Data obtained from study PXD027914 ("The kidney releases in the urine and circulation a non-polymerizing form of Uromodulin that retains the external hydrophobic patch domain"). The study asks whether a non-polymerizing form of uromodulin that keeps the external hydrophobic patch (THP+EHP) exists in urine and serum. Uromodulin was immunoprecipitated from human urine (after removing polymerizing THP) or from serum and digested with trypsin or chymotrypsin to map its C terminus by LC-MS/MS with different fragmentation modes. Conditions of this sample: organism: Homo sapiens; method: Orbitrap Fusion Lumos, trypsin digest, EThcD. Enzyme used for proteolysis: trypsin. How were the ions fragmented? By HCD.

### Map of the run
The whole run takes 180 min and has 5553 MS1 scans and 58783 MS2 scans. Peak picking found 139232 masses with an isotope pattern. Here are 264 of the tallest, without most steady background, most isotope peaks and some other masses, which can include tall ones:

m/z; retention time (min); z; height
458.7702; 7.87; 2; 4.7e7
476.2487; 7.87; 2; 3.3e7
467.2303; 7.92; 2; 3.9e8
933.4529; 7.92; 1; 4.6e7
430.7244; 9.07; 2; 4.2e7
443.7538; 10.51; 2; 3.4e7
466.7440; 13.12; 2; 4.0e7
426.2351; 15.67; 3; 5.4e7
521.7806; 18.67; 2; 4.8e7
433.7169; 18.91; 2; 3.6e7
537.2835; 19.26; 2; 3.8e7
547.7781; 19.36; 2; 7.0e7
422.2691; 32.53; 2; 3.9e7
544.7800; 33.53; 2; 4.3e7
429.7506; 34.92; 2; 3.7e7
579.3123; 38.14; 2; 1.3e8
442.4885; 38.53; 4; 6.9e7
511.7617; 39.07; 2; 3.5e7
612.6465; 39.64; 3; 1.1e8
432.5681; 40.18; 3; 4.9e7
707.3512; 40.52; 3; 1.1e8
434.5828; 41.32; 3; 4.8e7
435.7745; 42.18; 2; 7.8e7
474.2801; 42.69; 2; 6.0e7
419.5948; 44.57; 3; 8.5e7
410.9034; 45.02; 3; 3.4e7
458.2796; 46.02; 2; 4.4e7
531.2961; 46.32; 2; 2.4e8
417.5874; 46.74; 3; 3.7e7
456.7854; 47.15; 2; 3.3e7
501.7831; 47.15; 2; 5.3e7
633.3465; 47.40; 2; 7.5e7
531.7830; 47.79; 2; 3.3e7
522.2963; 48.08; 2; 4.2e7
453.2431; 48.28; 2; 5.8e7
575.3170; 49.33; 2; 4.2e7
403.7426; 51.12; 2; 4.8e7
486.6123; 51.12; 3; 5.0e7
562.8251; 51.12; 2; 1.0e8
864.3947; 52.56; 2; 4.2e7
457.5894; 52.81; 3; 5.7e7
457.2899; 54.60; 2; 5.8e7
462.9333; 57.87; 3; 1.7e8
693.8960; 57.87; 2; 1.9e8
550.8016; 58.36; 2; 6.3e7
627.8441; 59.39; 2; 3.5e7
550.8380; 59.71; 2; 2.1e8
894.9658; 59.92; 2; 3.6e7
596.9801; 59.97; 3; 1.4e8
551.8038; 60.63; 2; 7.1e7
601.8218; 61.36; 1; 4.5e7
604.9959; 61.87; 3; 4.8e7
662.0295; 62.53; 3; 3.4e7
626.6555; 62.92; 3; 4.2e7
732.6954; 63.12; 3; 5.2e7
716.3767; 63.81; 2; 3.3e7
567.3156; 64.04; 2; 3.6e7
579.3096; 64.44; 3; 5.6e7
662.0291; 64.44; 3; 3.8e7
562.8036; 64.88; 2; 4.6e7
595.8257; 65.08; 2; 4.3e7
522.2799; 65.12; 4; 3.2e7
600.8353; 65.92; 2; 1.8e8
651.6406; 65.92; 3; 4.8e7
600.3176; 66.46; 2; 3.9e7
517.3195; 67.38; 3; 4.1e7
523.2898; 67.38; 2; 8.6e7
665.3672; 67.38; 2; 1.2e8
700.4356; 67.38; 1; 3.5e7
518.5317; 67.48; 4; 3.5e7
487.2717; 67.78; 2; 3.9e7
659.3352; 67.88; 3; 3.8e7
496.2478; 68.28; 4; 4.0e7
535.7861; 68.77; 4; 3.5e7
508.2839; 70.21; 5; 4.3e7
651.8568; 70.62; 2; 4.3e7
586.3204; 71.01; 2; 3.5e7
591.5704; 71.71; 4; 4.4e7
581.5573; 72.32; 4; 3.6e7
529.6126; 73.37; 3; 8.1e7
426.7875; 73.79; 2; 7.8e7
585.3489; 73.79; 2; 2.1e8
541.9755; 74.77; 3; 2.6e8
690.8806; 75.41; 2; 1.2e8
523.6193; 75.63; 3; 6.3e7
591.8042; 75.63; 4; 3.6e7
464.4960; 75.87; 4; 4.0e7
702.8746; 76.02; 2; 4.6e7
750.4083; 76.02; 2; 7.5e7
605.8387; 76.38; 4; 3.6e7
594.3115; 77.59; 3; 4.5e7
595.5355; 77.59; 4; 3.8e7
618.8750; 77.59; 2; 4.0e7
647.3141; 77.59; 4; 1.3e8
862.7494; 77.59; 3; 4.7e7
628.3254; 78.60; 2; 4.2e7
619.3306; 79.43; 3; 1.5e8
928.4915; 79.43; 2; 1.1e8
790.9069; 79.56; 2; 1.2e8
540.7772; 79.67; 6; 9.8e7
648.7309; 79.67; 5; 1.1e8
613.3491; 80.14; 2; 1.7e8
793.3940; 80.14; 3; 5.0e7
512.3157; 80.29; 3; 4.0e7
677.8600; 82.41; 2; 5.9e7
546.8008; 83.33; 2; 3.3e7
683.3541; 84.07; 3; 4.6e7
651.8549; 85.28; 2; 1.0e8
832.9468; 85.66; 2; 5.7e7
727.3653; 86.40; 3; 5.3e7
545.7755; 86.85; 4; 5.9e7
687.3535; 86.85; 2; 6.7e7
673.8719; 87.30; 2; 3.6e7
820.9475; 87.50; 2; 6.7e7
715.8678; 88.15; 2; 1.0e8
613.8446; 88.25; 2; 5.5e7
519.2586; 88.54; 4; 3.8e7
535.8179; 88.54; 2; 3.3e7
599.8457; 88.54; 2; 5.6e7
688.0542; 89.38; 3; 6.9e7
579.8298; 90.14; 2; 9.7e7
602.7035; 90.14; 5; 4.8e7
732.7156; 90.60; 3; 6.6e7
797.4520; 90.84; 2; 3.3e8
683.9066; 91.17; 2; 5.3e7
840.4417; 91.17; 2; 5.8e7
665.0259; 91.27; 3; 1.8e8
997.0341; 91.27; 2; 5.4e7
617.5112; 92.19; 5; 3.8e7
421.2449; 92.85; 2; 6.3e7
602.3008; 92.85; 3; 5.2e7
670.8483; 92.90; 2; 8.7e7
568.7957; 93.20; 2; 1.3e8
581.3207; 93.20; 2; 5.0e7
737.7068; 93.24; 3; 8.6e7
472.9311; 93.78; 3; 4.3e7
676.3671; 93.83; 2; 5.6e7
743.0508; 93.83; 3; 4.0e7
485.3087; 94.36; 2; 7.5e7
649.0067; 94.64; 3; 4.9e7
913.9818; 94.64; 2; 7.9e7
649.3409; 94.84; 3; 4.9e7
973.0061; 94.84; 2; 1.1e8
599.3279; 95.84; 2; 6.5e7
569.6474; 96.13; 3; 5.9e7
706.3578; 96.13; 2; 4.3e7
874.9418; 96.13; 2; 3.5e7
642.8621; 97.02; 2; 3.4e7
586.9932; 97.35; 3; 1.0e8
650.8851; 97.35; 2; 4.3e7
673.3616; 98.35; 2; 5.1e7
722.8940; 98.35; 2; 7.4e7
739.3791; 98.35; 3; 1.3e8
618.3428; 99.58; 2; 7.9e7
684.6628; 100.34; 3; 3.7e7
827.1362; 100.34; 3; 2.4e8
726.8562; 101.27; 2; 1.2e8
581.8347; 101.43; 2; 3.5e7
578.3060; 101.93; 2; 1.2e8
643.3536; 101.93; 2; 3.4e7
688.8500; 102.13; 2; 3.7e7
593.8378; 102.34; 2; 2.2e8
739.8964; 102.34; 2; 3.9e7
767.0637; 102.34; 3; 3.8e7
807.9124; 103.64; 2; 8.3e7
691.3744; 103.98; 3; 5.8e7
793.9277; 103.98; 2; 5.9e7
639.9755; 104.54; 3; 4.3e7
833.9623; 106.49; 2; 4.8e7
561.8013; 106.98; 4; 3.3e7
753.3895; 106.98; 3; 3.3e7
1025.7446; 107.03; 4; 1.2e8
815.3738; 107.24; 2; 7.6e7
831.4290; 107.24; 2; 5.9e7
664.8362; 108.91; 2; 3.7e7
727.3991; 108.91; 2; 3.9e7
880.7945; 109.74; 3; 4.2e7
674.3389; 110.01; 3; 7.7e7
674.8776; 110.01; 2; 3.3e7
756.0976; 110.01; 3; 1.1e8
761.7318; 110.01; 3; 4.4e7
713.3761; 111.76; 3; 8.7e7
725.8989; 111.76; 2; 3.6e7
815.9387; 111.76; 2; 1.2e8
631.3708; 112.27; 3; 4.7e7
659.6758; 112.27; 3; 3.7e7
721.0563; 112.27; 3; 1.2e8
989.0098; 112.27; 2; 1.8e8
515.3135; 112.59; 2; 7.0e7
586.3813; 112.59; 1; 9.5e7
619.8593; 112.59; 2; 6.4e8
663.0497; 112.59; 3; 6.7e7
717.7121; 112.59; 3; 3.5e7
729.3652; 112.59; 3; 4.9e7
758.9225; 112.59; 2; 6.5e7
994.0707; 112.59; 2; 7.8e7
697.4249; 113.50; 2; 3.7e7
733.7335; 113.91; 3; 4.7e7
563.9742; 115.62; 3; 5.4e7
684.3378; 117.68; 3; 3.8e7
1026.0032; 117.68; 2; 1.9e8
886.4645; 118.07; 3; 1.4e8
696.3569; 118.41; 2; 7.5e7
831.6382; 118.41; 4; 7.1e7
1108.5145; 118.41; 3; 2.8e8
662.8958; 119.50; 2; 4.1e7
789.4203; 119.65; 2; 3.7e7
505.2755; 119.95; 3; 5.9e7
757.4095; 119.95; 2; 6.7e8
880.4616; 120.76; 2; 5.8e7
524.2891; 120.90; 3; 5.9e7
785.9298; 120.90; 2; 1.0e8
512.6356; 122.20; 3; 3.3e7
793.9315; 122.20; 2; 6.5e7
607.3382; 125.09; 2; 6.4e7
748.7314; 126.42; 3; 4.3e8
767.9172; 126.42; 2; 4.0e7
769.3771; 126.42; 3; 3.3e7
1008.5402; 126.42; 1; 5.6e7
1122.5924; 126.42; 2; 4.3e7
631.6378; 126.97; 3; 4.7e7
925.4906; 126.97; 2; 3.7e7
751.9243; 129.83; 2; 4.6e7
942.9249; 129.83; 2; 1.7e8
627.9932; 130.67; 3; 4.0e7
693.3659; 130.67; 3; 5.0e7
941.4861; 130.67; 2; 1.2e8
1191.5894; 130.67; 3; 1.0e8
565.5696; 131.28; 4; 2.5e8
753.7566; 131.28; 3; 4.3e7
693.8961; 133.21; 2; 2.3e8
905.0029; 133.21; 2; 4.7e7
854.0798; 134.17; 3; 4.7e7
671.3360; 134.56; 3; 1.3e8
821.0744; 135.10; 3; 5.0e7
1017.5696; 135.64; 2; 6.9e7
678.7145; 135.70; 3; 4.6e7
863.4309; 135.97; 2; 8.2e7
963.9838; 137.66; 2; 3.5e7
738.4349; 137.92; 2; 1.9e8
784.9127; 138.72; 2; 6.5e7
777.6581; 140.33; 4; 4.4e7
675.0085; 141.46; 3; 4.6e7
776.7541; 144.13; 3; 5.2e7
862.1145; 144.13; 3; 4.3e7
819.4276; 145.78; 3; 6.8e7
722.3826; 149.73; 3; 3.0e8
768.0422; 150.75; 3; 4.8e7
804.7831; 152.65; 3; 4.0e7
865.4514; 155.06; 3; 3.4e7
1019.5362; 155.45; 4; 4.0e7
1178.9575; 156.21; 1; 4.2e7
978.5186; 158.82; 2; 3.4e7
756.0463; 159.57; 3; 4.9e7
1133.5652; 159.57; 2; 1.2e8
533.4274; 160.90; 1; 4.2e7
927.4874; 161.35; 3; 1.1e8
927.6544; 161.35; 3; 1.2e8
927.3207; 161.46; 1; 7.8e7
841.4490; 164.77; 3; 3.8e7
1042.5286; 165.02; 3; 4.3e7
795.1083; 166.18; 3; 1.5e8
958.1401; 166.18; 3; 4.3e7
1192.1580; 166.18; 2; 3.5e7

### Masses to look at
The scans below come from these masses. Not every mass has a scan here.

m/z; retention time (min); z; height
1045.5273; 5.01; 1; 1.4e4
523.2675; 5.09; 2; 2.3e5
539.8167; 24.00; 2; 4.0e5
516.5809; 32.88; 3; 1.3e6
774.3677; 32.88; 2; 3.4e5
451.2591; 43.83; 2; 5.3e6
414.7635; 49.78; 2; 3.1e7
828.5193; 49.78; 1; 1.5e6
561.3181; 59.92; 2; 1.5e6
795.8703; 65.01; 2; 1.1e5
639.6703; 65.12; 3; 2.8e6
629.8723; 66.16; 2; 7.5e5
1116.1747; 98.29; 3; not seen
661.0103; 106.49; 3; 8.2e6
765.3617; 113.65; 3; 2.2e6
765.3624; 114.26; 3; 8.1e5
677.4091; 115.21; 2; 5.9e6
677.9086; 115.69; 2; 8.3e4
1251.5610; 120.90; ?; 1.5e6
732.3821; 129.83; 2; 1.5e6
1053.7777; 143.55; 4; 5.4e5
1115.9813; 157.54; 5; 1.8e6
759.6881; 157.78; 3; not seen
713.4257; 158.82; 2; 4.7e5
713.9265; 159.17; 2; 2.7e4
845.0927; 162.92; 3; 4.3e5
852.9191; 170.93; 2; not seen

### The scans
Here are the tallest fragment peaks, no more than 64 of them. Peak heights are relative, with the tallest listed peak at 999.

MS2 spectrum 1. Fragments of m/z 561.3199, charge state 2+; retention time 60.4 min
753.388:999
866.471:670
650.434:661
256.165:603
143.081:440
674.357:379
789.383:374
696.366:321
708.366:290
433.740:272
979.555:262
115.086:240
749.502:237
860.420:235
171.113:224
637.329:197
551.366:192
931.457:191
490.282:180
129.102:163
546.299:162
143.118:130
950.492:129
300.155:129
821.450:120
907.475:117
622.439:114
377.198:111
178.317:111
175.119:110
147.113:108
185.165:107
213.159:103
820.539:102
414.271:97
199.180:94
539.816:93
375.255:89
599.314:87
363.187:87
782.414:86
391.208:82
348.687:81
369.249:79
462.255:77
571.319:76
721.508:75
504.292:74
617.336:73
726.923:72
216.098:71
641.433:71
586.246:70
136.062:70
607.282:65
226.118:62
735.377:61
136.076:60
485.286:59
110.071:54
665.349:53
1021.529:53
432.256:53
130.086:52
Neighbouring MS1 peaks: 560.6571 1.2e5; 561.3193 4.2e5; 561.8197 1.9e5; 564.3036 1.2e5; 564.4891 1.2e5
Leading candidate: (carb)-VLLGPHVSEK (0.85) or other (0.15)
Ion assignments: y7 (753.388) | y8 (866.471) | b2 (256.165) | b1 (143.081) | y6 (696.366) | y8^2+ (433.740) | y9 (979.555) | a1 (115.086) | internal LG (171.113) | y9^2+ (490.282) | y1-18 (129.102) | internal LG-28 (143.118) | y7^2+ (377.198) | y1 (147.113) | y5 (599.314) | y3 (363.187) | internal GPHV (391.208) | y6^2+ (348.687) | b3 (369.249) | y4 (462.255) | y7-18 (735.377) | immonium H (110.071) | y1-17 (130.086)

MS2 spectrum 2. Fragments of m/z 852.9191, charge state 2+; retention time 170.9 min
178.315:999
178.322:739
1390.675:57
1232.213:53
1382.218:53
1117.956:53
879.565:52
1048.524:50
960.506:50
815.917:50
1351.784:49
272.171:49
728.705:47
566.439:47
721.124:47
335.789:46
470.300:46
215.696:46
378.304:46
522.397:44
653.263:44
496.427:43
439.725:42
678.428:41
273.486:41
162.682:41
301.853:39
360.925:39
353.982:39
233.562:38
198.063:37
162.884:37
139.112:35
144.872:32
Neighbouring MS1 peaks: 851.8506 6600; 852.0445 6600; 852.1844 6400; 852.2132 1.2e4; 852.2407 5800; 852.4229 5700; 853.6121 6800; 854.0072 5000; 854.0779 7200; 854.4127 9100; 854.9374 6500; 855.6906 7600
Leading candidate: not identified

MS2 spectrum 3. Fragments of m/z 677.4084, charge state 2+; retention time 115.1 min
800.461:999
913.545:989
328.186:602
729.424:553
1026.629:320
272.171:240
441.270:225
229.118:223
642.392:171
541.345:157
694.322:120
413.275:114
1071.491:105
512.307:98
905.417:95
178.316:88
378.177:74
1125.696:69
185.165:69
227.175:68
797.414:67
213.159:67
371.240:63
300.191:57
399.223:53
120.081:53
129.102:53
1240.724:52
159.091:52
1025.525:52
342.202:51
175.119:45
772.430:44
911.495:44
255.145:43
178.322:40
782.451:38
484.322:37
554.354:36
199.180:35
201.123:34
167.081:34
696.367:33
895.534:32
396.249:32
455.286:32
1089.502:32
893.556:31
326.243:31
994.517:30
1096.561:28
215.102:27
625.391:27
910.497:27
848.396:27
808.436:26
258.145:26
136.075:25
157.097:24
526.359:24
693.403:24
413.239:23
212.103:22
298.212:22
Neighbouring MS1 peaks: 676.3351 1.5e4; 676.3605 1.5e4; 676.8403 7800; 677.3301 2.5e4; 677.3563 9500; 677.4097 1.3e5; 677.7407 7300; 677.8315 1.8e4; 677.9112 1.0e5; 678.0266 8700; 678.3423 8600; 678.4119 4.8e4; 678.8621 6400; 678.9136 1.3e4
Leading candidate: IDVILASTGLVPR (0.99)
Ion assignments: y8 (800.461) | y9 (913.545) | b3 (328.186) | y7 (729.424) | y10 (1026.629) | y2 (272.171) | b4 (441.270) | b2 (229.118) | y6 (642.392) | y5 (541.345) | a4 (413.275) | y11 (1125.696) | internal VI-28 (185.165) | internal IL (227.175) | internal VI (213.159) | y3 (371.240) | a3 (300.191) | y12 (1240.724) | y1 (175.119) | y2-17 (255.145) | y8-18 (782.451) | y4 (484.322) | b5 (554.354) | internal IL-28 (199.180) | a2 (201.123) | y9-18 (895.534) | internal VIL (326.243) | internal DV (215.102) | b6 (625.391) | a5 (526.359) | internal ILA (298.212)

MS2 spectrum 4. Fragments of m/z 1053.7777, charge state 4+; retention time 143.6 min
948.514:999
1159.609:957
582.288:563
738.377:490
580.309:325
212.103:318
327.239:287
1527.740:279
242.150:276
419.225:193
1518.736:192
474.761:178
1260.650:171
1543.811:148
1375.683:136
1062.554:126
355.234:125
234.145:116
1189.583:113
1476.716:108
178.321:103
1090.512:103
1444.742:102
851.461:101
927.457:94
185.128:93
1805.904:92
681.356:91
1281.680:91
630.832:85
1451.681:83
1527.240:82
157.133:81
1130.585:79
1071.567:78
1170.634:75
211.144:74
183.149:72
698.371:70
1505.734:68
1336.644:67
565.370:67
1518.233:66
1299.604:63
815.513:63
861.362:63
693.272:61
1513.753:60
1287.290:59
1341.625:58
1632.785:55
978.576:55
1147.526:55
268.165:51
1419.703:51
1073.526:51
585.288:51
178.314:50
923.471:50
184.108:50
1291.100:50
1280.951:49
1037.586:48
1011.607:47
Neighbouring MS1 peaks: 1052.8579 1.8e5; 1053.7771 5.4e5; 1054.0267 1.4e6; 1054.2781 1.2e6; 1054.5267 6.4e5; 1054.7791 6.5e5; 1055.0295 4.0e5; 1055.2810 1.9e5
Leading candidate: ALGIPLIHYSTDYVFDGTKPAPYTESDTPNPLGVYGQSK (0.99)
Ion assignments: y9 (948.514) | y11 (1159.609) | y5 (582.288) | y7 (738.377) | y11^2+ (580.309) | internal PN (212.103) | a4 (327.239) | b28^2+ 13C (1527.740) | b3 (242.150) | y4 (419.225) | b28-17^2+ (1518.736) | y9^2+ (474.761) | y12 (1260.650) | b14 (1543.811) | y13 (1375.683) | y10 (1062.554) | b4 (355.234) | y2 (234.145) | b27^2+ (1476.716) | b13 (1444.742) | y8 (851.461) | b2 (185.128) | b16 (1805.904) | y6 (681.356) | b12 (1281.680) | y12^2+ (630.832) | b28^2+ (1527.240) | a2 (157.133) | b21^2+ (1130.585) | internal IP (211.144) | internal IP-28 (183.149) | b6 (565.370) | b28-18^2+ (1518.233) | b8 (815.513) | internal PYTESD (693.272) | b30^2+ (1632.785) | b9 (978.576) | internal GIP (268.165) | internal PN-28 (184.108)

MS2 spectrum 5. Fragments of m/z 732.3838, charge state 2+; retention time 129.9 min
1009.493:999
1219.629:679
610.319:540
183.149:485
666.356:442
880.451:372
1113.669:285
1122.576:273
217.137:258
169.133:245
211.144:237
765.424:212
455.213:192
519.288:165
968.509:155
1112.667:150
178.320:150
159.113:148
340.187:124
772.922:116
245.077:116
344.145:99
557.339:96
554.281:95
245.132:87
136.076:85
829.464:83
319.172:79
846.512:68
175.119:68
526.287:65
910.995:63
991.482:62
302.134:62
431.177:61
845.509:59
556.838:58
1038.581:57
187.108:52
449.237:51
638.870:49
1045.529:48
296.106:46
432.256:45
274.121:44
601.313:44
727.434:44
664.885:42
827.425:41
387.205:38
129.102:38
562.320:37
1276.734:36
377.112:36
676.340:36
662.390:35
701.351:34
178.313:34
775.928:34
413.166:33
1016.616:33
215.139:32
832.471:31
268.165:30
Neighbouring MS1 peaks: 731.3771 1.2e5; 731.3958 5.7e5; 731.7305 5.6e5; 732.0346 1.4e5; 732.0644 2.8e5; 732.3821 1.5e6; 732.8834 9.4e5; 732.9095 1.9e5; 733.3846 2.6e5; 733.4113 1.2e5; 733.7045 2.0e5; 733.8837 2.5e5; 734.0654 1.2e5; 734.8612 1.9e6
Leading candidate: none found
Several fragments fit a peptide of similar m/z: SVDEVLLC(cam)YPGILAVIHHR, charge 3, m/z 731.06; its peaks: y1 (175.119) | b2 (187.108) | b3 (302.134) | b4 (431.177) | y3 (449.237) | y4 (562.320) | y7 (845.509) | y10 (1112.667)

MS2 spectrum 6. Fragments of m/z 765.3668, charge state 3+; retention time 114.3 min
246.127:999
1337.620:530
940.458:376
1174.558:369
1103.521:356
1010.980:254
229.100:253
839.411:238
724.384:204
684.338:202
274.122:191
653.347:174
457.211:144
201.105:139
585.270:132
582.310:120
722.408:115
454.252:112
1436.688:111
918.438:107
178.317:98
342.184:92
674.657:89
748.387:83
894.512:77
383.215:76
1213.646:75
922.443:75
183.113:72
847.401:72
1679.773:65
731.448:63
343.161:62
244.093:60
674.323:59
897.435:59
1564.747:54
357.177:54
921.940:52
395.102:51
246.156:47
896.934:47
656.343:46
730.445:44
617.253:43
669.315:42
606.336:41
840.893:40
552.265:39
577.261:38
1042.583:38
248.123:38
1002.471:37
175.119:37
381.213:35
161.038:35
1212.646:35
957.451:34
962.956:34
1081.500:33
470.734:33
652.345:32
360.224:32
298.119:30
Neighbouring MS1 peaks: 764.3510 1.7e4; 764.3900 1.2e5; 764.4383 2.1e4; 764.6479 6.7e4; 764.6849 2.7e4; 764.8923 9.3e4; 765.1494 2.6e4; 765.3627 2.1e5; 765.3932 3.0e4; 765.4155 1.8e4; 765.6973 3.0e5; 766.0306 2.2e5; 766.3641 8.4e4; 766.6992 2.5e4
Leading candidate: C(cam)LPMIDQVYAYTDAAQAHAR (0.90)
Ion assignments: a2 (246.127) | y12 (1337.620) | y9 (940.458) | y11 (1174.558) | y10 (1103.521) | y18^2+ (1010.980) | internal PM (229.100) | y8 (839.411) | y7 (724.384) | internal PMIDQV (684.338) | b2 (274.122) | y6 (653.347) | internal PMID (457.211) | internal PM-28 (201.105) | internal PMIDQ (585.270) | y5 (582.310) | y4 (454.252) | y13 (1436.688) | internal LPM (342.184) | y18^3+ 13C (674.657) | y3 (383.215) | y9-18 (922.443) | y15 (1679.773) | internal DQV (343.161) | internal DQ (244.093) | y18^3+ (674.323) | y16^2+ 13C (897.435) | y14 (1564.747) | internal IDQ (357.177) | y2 (246.156) | y16^2+ (896.934) | y12^2+ (669.315) | y10^2+ (552.265) | y18-17^2+ (1002.471) | y1 (175.119) | b8 (957.451) | y9^2+ (470.734)

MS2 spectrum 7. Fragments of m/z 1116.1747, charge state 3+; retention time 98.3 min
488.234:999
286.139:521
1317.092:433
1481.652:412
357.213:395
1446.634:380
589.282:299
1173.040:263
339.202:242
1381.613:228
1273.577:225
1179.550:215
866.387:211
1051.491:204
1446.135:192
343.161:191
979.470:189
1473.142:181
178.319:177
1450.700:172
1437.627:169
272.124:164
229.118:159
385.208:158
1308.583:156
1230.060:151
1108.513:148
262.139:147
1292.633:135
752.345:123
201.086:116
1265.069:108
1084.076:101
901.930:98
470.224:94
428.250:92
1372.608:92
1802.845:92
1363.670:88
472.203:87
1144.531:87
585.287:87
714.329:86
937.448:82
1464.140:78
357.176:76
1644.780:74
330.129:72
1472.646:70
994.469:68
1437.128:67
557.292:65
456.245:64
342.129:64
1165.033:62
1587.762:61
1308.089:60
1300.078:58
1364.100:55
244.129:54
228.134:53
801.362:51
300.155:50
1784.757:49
Leading candidate: LDGVAEESSNGWNNAGTGHSALAELNYTPEDK (0.99)
Ion assignments: y4 (488.234) | b3 (286.139) | y25^2+ (1317.092) | y28^2+ (1481.652) | a4 (357.213) | y27^2+ 13C (1446.634) | y5 (589.282) | y22^2+ (1173.040) | y26^2+ (1381.613) | y24^2+ (1273.577) | y10 (1179.550) | y7 (866.387) | y20^2+ (1051.491) | y27^2+ (1446.135) | internal DGVA (343.161) | y8 (979.470) | y28-17^2+ (1473.142) | y13 (1450.700) | y27-17^2+ (1437.627) | internal DGV (272.124) | b2 (229.118) | b4 (385.208) | y25-17^2+ (1308.583) | y23^2+ (1230.060) | y9 (1108.513) | y2 (262.139) | y11 (1292.633) | y6 (752.345) | internal AE (201.086) | y24-17^2+ (1265.069) | y17^2+ (901.930) | y4-18 (470.224) | a5 (428.250) | y26-18^2+ (1372.608) | y17 (1802.845) | y12 (1363.670) | y21^2+ (1144.531) | b6 (585.287) | b7 (714.329) | y18^2+ (937.448) | internal ELN (357.176) | y15 (1644.780) | internal AEE (330.129) | y28-18^2+ (1472.646) | y19^2+ (994.469) | y27-18^2+ (1437.128) | a6 (557.292) | b5 (456.245) | internal PED (342.129) | y14 (1587.762) | y25-18^2+ (1308.089) | y2-18 (244.129) | internal LN (228.134) | b8 (801.362) | internal VAE (300.155)

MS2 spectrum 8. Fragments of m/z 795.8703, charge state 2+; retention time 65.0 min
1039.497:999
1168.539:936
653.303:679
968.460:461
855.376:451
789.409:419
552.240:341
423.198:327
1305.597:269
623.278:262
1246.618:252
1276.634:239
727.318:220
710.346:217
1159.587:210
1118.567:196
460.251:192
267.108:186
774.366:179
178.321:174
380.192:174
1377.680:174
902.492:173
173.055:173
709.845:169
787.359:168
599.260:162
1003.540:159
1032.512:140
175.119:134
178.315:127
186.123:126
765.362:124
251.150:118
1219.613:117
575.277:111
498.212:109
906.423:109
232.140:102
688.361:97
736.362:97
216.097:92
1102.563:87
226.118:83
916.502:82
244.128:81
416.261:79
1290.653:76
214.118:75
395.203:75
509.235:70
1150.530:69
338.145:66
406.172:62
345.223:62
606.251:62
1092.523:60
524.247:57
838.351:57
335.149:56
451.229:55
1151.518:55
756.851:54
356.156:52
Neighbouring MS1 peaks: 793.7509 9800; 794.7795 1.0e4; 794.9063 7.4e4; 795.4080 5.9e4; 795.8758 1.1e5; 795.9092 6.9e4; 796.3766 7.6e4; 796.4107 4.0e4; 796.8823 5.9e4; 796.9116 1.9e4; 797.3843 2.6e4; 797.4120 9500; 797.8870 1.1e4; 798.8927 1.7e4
Leading candidate: (carb)-EIHEALQQTYC(cam)R (0.90)
Ion assignments: y8 (1039.497) | y9 (1168.539) | y10^2+ (653.303) | y7 (968.460) | y6 (855.376) | b4 (552.240) | b3 (423.198) | y10 (1305.597) | b5 (623.278) | y5 (727.318) | y11^2+ 13C (710.346) | internal HE (267.108) | internal IHE (380.192) | b1 (173.055) | y11^2+ (709.845) | p-17^2+ (787.359) | y4 (599.260) | y1 (175.119) | internal IH (251.150) | y3 (498.212) | b6 (736.362) | a3 (395.203) | y9-18 (1150.530) | internal HEA (338.145) | a4 (524.247) | y6-17 (838.351) | y2 (335.149) | internal IHEA (451.229) | y9-17 (1151.518)

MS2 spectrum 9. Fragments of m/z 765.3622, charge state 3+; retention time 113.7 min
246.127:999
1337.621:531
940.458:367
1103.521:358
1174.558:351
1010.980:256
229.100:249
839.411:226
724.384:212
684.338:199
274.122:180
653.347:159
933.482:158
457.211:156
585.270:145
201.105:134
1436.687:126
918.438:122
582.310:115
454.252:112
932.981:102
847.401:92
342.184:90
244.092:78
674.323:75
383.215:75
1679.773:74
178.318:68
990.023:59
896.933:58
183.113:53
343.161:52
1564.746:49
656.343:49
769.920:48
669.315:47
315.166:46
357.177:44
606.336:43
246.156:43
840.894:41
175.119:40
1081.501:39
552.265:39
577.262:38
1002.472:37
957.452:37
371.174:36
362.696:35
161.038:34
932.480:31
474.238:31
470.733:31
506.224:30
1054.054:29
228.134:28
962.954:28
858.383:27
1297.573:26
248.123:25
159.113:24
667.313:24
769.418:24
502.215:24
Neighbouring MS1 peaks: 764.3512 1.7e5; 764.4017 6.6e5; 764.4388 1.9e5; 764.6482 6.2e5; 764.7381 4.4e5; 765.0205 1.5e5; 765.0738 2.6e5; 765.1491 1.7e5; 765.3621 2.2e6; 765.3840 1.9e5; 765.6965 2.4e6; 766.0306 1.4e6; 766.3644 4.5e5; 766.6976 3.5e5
Same precursor as scan 6. The peaks in common include scan 6's y12, y12^2+, y13, y14, y15, y16^2+, y18^2+ and y18^3+.
Leading candidate: C(cam)LPMIDQVYAYTDAAQAHAR (0.99)
Ion assignments: a2 (246.127) | y12 (1337.621) | y9 (940.458) | y10 (1103.521) | y11 (1174.558) | y18^2+ (1010.980) | internal PM (229.100) | y8 (839.411) | y7 (724.384) | internal PMIDQV (684.338) | b2 (274.122) | y6 (653.347) | internal PMID (457.211) | internal PMIDQ (585.270) | internal PM-28 (201.105) | y13 (1436.687) | y5 (582.310) | y4 (454.252) | internal LPM (342.184) | internal DQ (244.092) | y18^3+ (674.323) | y3 (383.215) | y15 (1679.773) | y16^2+ (896.933) | internal DQV (343.161) | y14 (1564.746) | y12^2+ (669.315) | internal IDQ (357.177) | y2 (246.156) | y1 (175.119) | y10^2+ (552.265) | y18-17^2+ (1002.472) | b8 (957.452) | b3 (371.174) | y7^2+ (362.696) | y9^2+ (470.733) | internal DQVY (506.224) | internal QV (228.134) | b7 (858.383) | b4 (502.215)

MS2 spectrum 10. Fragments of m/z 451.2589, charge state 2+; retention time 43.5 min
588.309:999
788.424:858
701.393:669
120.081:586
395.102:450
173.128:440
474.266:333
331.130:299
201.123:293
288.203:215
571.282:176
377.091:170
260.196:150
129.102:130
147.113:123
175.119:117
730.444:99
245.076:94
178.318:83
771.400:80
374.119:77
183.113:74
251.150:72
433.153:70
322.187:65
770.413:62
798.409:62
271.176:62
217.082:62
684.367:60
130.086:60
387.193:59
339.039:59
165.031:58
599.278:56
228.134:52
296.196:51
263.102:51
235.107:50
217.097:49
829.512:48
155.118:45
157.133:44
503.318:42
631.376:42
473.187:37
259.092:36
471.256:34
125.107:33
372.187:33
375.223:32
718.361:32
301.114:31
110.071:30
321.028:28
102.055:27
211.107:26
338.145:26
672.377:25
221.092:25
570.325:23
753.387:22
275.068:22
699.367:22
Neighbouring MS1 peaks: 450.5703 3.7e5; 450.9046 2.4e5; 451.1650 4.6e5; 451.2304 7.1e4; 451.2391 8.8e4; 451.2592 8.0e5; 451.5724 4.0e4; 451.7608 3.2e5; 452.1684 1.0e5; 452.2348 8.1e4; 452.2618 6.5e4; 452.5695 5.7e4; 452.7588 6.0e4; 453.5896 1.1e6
Leading candidate: no reliable match
Several fragments fit a peptide of similar m/z: FDEEVVQKDIK, charge 3, m/z 450.57; its peaks: y1 (147.113) | y2 (260.196) | b2 (263.102) | y3 (375.223) | y4 (503.318) | y5 (631.376) | y6 (730.444) | y7 (829.512)

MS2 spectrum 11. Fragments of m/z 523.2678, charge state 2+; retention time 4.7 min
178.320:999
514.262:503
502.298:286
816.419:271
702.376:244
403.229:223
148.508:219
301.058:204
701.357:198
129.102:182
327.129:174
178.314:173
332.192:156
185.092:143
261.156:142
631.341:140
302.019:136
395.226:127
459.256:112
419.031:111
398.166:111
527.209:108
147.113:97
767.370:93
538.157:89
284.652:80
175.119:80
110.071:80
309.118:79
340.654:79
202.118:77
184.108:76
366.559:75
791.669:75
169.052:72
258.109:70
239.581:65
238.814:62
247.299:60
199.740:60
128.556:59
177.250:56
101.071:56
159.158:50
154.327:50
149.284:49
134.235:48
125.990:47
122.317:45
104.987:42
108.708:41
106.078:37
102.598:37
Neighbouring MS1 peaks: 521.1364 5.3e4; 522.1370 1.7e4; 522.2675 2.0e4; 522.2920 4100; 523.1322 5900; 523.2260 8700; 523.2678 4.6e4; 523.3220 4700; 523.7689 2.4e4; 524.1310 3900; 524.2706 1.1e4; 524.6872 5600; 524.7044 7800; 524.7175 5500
Leading candidate: QTNAEVAANK (0.99)
Ion assignments: p-18^2+ (514.262) | y5 (502.298) | y8 (816.419) | y7 (702.376) | y4 (403.229) | y1-18 (129.102) | b3-17 (327.129) | y3 (332.192) | y2 (261.156) | y6 (631.341) | b4-17 (398.166) | b5-17 (527.209) | y1 (147.113) | b8-18 (767.370) | a2 (202.118) | a1 (101.071)

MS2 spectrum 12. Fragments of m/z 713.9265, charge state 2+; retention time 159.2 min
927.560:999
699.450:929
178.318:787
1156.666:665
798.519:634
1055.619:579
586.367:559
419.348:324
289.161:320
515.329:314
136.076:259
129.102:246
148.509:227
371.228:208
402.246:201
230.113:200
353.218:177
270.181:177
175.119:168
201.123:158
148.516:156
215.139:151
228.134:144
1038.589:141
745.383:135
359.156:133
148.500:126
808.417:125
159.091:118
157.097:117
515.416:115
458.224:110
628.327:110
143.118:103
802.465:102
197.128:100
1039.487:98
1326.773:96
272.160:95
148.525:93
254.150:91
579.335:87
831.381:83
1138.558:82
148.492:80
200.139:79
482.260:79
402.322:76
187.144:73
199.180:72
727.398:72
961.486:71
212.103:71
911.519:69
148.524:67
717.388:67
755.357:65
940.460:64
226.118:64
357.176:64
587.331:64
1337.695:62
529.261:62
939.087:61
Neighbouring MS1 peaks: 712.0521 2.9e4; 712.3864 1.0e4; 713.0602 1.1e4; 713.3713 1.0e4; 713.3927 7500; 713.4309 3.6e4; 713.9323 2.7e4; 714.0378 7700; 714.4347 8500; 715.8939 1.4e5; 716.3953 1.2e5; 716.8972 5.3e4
Leading candidate: VGITQEVLALLGGR as its M+1 isotope (0.50) or VGITQEVLAILGGR as its M+1 isotope (0.50)
Ion assignments (best match): y9 (927.560) | y7 (699.450) | y11 (1156.666) | y8 (798.519) | y10 (1055.619) | y6 (586.367) | y3 (289.161) | y5 (515.329) | a2 (129.102) | b4 (371.228) | y4 (402.246) | internal TQ (230.113) | b4-18 (353.218) | b3 (270.181) | y1 (175.119) | internal IT (215.139) | internal LGG (228.134) | y10-17 (1038.589) | internal TQE (359.156) | b2 (157.097) | internal TQEV (458.224) | b6 (628.327) | internal IT-18 (197.128) | y13 (1326.773) | internal GIT (272.160) | internal GIT-18 (254.150) | b5-17 (482.260) | internal IT-28 (187.144) | b7 (727.398) | internal TQ-18 (212.103) | b9 (911.519) | internal QEV (357.176)

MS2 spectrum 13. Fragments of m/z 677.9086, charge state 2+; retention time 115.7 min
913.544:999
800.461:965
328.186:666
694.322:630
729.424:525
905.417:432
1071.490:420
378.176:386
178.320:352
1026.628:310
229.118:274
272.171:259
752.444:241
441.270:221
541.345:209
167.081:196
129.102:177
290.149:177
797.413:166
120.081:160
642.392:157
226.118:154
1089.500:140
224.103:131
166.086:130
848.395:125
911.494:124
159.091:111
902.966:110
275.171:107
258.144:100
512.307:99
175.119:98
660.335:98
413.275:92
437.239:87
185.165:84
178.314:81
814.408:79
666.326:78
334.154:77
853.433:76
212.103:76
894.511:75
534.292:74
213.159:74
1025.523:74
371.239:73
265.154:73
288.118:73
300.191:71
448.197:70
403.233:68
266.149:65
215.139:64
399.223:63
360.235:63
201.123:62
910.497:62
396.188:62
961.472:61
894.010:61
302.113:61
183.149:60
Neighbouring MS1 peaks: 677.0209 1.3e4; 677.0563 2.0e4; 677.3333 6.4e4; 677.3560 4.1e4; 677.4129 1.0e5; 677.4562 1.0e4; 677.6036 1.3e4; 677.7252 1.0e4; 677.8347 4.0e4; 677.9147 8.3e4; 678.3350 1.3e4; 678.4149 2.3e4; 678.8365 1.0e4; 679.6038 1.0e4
Leading candidate: IDVILASTGLVPR as its M+1 isotope (0.99)
Ion assignments: y9 (913.544) | y8 (800.461) | b3 (328.186) | y7 (729.424) | y10 (1026.628) | b2 (229.118) | y2 (272.171) | b4 (441.270) | y5 (541.345) | y6 (642.392) | y1 (175.119) | a4 (413.275) | internal VI-28 (185.165) | internal VI (213.159) | y3 (371.239) | a3 (300.191) | a2 (201.123)

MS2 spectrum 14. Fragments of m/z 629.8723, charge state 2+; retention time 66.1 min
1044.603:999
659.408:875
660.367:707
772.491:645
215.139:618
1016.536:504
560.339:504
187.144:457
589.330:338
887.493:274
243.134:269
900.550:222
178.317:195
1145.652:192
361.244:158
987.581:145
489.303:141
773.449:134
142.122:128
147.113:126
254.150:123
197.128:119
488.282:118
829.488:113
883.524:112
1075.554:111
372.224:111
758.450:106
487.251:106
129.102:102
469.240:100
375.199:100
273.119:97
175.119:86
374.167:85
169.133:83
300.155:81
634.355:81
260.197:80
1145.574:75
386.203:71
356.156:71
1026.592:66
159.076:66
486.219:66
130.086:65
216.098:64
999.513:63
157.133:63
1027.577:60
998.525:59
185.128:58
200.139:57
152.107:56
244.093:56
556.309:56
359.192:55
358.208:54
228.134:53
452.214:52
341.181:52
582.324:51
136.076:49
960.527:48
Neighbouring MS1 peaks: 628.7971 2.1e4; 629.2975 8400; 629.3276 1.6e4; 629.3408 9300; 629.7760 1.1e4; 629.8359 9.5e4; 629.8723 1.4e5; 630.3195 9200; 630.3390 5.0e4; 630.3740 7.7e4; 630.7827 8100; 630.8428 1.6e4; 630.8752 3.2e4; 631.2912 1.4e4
Leading candidate: LTGSQIVAQTLK (0.99)
Ion assignments: y10 (1044.603) | y6 (659.408) | y7 (772.491) | b2 (215.139) | y5 (560.339) | a2 (187.144) | y8 (900.550) | y11 (1145.652) | y3 (361.244) | y9 (987.581) | y4 (489.303) | y1 (147.113) | b3-18 (254.150) | b2-18 (197.128) | y8-17 (883.524) | b5 (487.251) | y1-18 (129.102) | b5-18 (469.240) | internal GSQ (273.119) | internal TGSQ (374.167) | y2 (260.197) | internal GSQI (386.203) | y10-18 (1026.592) | internal TG (159.076) | y1-17 (130.086) | internal SQ (216.098) | y10-17 (1027.577) | b4 (359.192) | b4-18 (341.181) | b6-18 (582.324)

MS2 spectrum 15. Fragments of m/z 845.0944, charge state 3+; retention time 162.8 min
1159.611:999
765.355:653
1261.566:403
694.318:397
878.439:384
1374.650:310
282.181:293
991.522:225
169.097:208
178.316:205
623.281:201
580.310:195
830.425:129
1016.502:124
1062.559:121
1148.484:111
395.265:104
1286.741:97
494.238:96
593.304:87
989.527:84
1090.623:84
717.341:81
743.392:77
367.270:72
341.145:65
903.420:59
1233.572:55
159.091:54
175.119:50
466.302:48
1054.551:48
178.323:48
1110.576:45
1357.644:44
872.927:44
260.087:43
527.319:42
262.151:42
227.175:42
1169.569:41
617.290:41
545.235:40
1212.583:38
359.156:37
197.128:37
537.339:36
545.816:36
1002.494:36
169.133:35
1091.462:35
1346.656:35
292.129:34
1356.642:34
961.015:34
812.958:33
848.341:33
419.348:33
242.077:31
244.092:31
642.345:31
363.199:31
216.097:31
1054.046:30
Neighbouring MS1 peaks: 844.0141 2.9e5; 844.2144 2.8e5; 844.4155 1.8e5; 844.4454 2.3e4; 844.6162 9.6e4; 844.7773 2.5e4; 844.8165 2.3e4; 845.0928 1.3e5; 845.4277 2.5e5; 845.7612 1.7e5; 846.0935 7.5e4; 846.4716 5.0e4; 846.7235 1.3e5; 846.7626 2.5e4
Leading candidate: DGSVWSTDKDGLIPALLAAEMTSR (0.99)
Ion assignments: y11 (1159.611) | y7 (765.355) | b12 (1261.566) | y6 (694.318) | y8 (878.439) | b13 (1374.650) | internal IPA (282.181) | y9 (991.522) | internal PA (169.097) | y5 (623.281) | y11^2+ (580.310) | y10 (1062.559) | b11 (1148.484) | internal LIPA (395.265) | y4 (494.238) | b4-18 (341.145) | a12 (1233.572) | immonium W (159.091) | y1 (175.119) | internal PALLA (466.302) | b13-18 13C (1357.644) | b3 (260.087) | y2 (262.151) | internal LI (227.175) | b5 (545.235) | b4 (359.156) | internal PALLAA (537.339) | b10 (1091.462) | a13 (1346.656) | b13-18 (1356.642) | b8 (848.341) | b3-18 (242.077) | y3 (363.199)

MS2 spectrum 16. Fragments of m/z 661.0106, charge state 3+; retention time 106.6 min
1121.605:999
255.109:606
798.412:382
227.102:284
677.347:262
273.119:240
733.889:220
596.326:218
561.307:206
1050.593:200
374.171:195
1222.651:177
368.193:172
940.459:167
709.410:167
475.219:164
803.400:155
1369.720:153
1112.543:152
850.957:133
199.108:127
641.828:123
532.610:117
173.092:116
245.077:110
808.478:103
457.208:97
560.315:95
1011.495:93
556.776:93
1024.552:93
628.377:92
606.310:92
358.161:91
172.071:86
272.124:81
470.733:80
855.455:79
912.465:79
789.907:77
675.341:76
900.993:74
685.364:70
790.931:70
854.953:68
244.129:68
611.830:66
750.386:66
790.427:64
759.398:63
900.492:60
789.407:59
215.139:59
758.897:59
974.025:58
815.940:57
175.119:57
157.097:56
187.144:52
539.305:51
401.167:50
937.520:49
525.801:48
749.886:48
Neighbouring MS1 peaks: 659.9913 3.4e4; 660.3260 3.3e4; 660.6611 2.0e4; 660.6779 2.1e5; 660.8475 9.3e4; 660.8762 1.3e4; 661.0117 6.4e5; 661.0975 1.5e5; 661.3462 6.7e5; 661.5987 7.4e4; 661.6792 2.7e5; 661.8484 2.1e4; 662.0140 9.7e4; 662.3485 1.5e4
Leading candidate: NGTLPEFTPSEVLGHINR (0.99)
Ion assignments: y10 (1121.605) | b3-18 (255.109) | y14^2+ (798.412) | internal PE (227.102) | b3 (273.119) | y5 (596.326) | y10^2+ (561.307) | internal PEF (374.171) | y11 (1222.651) | b4-18 (368.193) | y6 (709.410) | internal PEFT (475.219) | y12 (1369.720) | internal TP (199.108) | y7 (808.478) | y9 (1024.552) | b2 (172.071) | y15^2+ 13C (855.455) | y14-18^2+ 13C (789.907) | y12^2+ (685.364) | y15^2+ (854.953) | y11^2+ (611.830) | y13^2+ 13C (750.386) | y14-18^2+ (789.407) | internal TL (215.139) | y1 (175.119) | internal TL-28 (187.144) | y4 (539.305) | y8 (937.520) | y13^2+ (749.886)
Further peaks fit a co-eluting peptide: GVDELLAAVTAHQDGASVAR, charge 3, m/z 660.68; its peaks: b2 (157.097) | b3 (272.124) | b4 (401.167) | y6 (560.315) | y7 (675.341) | y8 (803.400) | y9 (940.459) | y10 (1011.495) | y11 (1112.543)

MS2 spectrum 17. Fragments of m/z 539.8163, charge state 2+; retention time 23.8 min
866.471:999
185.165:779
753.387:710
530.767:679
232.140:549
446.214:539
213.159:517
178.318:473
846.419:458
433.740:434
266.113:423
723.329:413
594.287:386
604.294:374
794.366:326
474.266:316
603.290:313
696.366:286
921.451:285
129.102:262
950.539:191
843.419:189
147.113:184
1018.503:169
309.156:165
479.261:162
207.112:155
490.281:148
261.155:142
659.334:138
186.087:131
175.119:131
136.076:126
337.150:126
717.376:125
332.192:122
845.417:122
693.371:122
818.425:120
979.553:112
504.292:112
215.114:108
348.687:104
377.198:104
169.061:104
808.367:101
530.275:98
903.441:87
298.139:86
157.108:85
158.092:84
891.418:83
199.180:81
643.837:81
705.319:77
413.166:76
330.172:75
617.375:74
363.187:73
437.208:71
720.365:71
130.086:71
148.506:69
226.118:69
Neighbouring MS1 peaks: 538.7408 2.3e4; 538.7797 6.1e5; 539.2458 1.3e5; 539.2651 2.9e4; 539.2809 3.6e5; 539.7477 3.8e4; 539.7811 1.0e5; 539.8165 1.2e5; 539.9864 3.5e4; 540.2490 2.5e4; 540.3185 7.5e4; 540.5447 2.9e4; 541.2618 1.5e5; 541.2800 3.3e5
Relative to scan 1, the neutral mass is about 43.01 Da lighter. The peaks in common include scan 1's y6, y6^2+, y7, y7^2+, y8, y8^2+, y9 and y9^2+. Moved by the same mass: that scan's b2 to 213.159.
Leading candidate: VLLGPHVSEK (0.99)
Ion assignments: y8 (866.471) | a2 (185.165) | y7 (753.387) | b2 (213.159) | y8^2+ (433.740) | y6 (696.366) | y1-18 (129.102) | y1 (147.113) | y9^2+ (490.281) | y9 (979.553) | y6^2+ (348.687) | y7^2+ (377.198) | b6 (617.375) | y3 (363.187) | y1-17 (130.086)
Further peaks fit a co-eluting peptide: EGPAEDFANK, charge 2, m/z 539.25; its peaks: y2 (261.155) | y3 (332.192) | y4 (479.261) | y5 (594.287) | y6 (723.329) | y7 (794.366) | y8 (891.418)

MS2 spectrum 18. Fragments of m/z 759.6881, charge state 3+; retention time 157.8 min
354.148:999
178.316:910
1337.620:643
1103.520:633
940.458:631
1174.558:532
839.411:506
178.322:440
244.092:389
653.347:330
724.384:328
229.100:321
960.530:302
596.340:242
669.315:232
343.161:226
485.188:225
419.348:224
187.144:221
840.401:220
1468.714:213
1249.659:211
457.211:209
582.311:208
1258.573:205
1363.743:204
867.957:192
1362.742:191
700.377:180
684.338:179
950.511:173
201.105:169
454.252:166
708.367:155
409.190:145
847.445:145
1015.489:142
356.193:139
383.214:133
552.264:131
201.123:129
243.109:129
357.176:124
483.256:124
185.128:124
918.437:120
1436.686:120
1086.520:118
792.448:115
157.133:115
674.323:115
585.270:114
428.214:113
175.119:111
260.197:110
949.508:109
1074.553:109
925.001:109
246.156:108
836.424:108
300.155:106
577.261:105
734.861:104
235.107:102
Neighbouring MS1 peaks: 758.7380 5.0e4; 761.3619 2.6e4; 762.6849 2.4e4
Against scan 9, the neutral mass is about 17.02 Da lighter. The peaks in common include that scan's y9, y10, y10^2+, y11, y12, y12^2+, y13 and y18^3+. Moved by the same mass: scan 9's b3 to 354.148, b4 to 485.188.
Leading candidate: C(pyrocam)LPMIDQVYAYTDAAQAHAR (0.70) or other (0.30)
Ion assignments: b3 (354.148) | y12 (1337.620) | y10 (1103.520) | y9 (940.458) | y11 (1174.558) | y8 (839.411) | internal DQ (244.092) | y6 (653.347) | y7 (724.384) | a2 (229.100) | y12^2+ (669.315) | internal DQV (343.161) | b4 (485.188) | internal PMID (457.211) | y5 (582.311) | internal PMIDQV (684.338) | y4 (454.252) | y3 (383.214) | y10^2+ (552.264) | internal IDQ (357.176) | y13 (1436.686) | y18^3+ (674.323) | internal PMIDQ (585.270) | y1 (175.119) | y2 (246.156) | internal YA (235.107)

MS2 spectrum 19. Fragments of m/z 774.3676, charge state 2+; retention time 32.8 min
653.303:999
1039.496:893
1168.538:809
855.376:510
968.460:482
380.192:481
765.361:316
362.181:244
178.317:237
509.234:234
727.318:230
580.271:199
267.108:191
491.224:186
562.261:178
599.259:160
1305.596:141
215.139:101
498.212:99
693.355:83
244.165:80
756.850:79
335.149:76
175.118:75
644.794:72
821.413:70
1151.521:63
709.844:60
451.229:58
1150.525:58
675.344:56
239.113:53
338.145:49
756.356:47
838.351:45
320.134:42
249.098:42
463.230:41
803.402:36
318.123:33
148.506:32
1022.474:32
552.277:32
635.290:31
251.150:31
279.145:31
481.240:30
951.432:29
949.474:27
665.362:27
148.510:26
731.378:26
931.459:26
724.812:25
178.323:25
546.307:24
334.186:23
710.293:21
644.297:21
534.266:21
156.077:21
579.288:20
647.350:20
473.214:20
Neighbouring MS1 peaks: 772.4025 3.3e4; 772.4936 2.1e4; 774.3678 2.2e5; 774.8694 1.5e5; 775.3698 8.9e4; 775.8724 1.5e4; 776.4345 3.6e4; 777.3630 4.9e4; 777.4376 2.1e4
Against scan 8, this peptide measures about 43.01 Da lighter. The peaks in common include that scan's y5, y6, y7, y8, y9, y10, y10^2+ and y11^2+. Moved by the same mass: scan 8's b3 to 380.192, b4 to 509.234, b5 to 580.271, b6 to 693.355.
Leading candidate: EIHEALQQTYC(cam)R (0.99)
Ion assignments: y10^2+ (653.303) | y8 (1039.496) | y9 (1168.538) | y6 (855.376) | y7 (968.460) | b3 (380.192) | p-18^2+ (765.361) | b3-18 (362.181) | b4 (509.234) | y5 (727.318) | b5 (580.271) | internal HE (267.108) | b4-18 (491.224) | b5-18 (562.261) | y4 (599.259) | y10 (1305.596) | a2 (215.139) | y3 (498.212) | b6 (693.355) | y2 (335.149) | y1 (175.118) | y10-17^2+ (644.794) | b7 (821.413) | y9-17 (1151.521) | y11^2+ (709.844) | internal IHEA (451.229) | y9-18 (1150.525) | b6-18 (675.344) | internal HE-28 (239.113) | internal HEA (338.145) | y6-17 (838.351) | internal HEA-18 (320.134) | internal HE-18 (249.098) | b7-18 (803.402) | y2-17 (318.123) | y8-17 (1022.474) | a5 (552.277) | internal IH (251.150) | a4 (481.240) | y7-17 (951.432) | b8 (949.474) | a6 (665.362) | b8-18 (931.459) | y5-17 (710.293) | y10-18^2+ (644.297)

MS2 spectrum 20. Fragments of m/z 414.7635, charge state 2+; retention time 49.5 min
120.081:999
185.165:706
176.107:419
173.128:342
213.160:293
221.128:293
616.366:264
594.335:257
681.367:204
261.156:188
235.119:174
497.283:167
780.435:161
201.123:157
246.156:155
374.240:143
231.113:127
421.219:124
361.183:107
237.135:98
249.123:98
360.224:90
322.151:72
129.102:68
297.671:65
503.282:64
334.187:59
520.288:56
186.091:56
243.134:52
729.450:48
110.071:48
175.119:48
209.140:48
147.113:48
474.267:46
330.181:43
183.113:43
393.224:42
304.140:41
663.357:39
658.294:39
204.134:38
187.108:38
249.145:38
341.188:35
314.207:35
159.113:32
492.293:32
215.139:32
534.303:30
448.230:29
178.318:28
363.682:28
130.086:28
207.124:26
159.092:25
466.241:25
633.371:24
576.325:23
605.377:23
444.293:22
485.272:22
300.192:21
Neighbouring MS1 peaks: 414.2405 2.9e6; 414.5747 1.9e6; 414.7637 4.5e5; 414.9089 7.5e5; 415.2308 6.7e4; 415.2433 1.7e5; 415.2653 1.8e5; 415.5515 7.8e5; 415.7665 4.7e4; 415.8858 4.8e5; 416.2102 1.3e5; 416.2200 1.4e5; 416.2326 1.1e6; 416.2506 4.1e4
Leading candidate: IVLELGGK (0.95)
Ion assignments: a2 (185.165) | b2 (213.160) | y6 (616.366) | y3 (261.156) | y4 (374.240) | y1-18 (129.102) | y5 (503.282) | y1 (147.113) | y2 (204.134) | y2-17 (187.108) | y1-17 (130.086) | y5-18 (485.272)
Further peaks fit a co-eluting peptide: FTVLVSPHVNK, charge 3, m/z 414.24; its peaks: b2 (249.123) | y3 (360.224) | y4 (497.283) | y5 (594.335) | y6 (681.367) | y7 (780.435)

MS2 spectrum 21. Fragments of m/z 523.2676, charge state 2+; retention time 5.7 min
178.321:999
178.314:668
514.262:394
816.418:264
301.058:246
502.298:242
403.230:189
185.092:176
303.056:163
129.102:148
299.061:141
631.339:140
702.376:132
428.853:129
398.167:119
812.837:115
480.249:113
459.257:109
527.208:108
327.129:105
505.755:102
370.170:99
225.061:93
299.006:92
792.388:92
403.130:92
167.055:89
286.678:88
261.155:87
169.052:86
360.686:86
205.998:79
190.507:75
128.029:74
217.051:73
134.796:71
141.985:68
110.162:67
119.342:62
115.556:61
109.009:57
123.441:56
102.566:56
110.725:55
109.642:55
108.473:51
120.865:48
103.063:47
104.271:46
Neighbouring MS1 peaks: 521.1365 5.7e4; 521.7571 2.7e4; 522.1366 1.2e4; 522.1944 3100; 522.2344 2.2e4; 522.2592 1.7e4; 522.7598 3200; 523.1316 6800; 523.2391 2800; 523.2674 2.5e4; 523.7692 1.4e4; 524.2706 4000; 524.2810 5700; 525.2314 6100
Same precursor as scan 11. Shared peaks include scan 11's y2, y4, y5, y6, y7 and y8.
Leading candidate: QTNAEVAANK (0.99)
Ion assignments: p-18^2+ (514.262) | y8 (816.418) | y5 (502.298) | y4 (403.230) | y1-18 (129.102) | y6 (631.339) | y7 (702.376) | b4-17 (398.167) | b5-17 (527.208) | b3-17 (327.129) | y2 (261.155)

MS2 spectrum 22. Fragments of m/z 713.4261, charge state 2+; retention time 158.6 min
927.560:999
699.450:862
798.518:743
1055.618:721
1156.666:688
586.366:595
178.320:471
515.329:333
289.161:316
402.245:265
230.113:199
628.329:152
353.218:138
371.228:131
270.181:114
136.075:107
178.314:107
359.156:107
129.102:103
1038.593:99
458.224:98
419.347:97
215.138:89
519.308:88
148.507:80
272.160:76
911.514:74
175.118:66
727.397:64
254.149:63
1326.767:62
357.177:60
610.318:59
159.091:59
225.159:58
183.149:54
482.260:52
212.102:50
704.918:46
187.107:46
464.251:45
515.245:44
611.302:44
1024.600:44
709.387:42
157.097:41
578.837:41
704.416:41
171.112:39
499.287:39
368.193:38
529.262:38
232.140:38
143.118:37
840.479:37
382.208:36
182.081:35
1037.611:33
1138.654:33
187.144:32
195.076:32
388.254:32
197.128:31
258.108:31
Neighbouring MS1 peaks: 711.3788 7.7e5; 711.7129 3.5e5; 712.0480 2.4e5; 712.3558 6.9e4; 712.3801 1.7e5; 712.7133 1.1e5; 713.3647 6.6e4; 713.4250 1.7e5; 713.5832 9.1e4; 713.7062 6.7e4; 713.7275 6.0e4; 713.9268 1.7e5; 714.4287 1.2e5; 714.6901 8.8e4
Leading candidate: VGITQEVLALLGGR (0.50) or VGITQEVLAILGGR (0.50)
Ion assignments (best match): y9 (927.560) | y7 (699.450) | y8 (798.518) | y10 (1055.618) | y11 (1156.666) | y6 (586.366) | y5 (515.329) | y3 (289.161) | y4 (402.245) | internal TQ (230.113) | b6 (628.329) | b4-18 (353.218) | b4 (371.228) | b3 (270.181) | internal TQE (359.156) | a2 (129.102) | y10-17 (1038.593) | internal TQEV (458.224) | internal IT (215.138) | y10-18^2+ (519.308) | internal GIT (272.160) | b9 (911.514) | y1 (175.118) | b7 (727.397) | internal GIT-18 (254.149) | y13 (1326.767) | internal QEV (357.177) | b6-18 (610.318) | b5-17 (482.260) | internal TQ-18 (212.102) | p-18^2+ 13C (704.918) | b6-17 (611.302) | b10 (1024.600) | b7-18 (709.387) | b2 (157.097) | y11^2+ (578.837) | p-18^2+ (704.416) | internal GI (171.112) | b5 (499.287) | y2 (232.140) | internal GI-28 (143.118) | b8 (840.479) | y10-18 (1037.611) | y11-18 (1138.654) | internal IT-28 (187.144) | internal IT-18 (197.128) | internal QE (258.108)

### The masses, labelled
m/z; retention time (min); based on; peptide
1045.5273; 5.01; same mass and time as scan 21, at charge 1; QTNAEVAANK
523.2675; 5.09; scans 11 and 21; QTNAEVAANK
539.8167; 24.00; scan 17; VLLGPHVSEK
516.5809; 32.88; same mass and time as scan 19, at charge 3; EIHEALQQTYC(cam)R
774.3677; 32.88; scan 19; EIHEALQQTYC(cam)R
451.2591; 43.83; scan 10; unlabelled
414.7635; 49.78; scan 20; IVLELGGK
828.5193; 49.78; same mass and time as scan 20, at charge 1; IVLELGGK
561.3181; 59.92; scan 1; (carb)-VLLGPHVSEK
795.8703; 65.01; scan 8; (carb)-EIHEALQQTYC(cam)R
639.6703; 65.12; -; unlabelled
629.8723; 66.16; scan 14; LTGSQIVAQTLK
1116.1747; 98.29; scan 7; LDGVAEESSNGWNNAGTGHSALAELNYTPEDK
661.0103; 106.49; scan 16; NGTLPEFTPSEVLGHINR
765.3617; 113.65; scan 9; C(cam)LPMIDQVYAYTDAAQAHAR
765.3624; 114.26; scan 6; C(cam)LPMIDQVYAYTDAAQAHAR
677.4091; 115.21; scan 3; IDVILASTGLVPR
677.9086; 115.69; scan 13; IDVILASTGLVPR as its M+1 isotope
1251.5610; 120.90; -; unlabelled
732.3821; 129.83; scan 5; unlabelled
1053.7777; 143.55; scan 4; ALGIPLIHYSTDYVFDGTKPAPYTESDTPNPLGVYGQSK
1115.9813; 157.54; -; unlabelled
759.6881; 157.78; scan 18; C(pyrocam)LPMIDQVYAYTDAAQAHAR (uncertain)
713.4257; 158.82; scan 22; VGITQEVLALLGGR (I or L uncertain)
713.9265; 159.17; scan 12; VGITQEVLALLGGR as its M+1 isotope (I or L uncertain)
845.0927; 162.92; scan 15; DGSVWSTDKDGLIPALLAAEMTSR
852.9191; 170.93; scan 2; unlabelled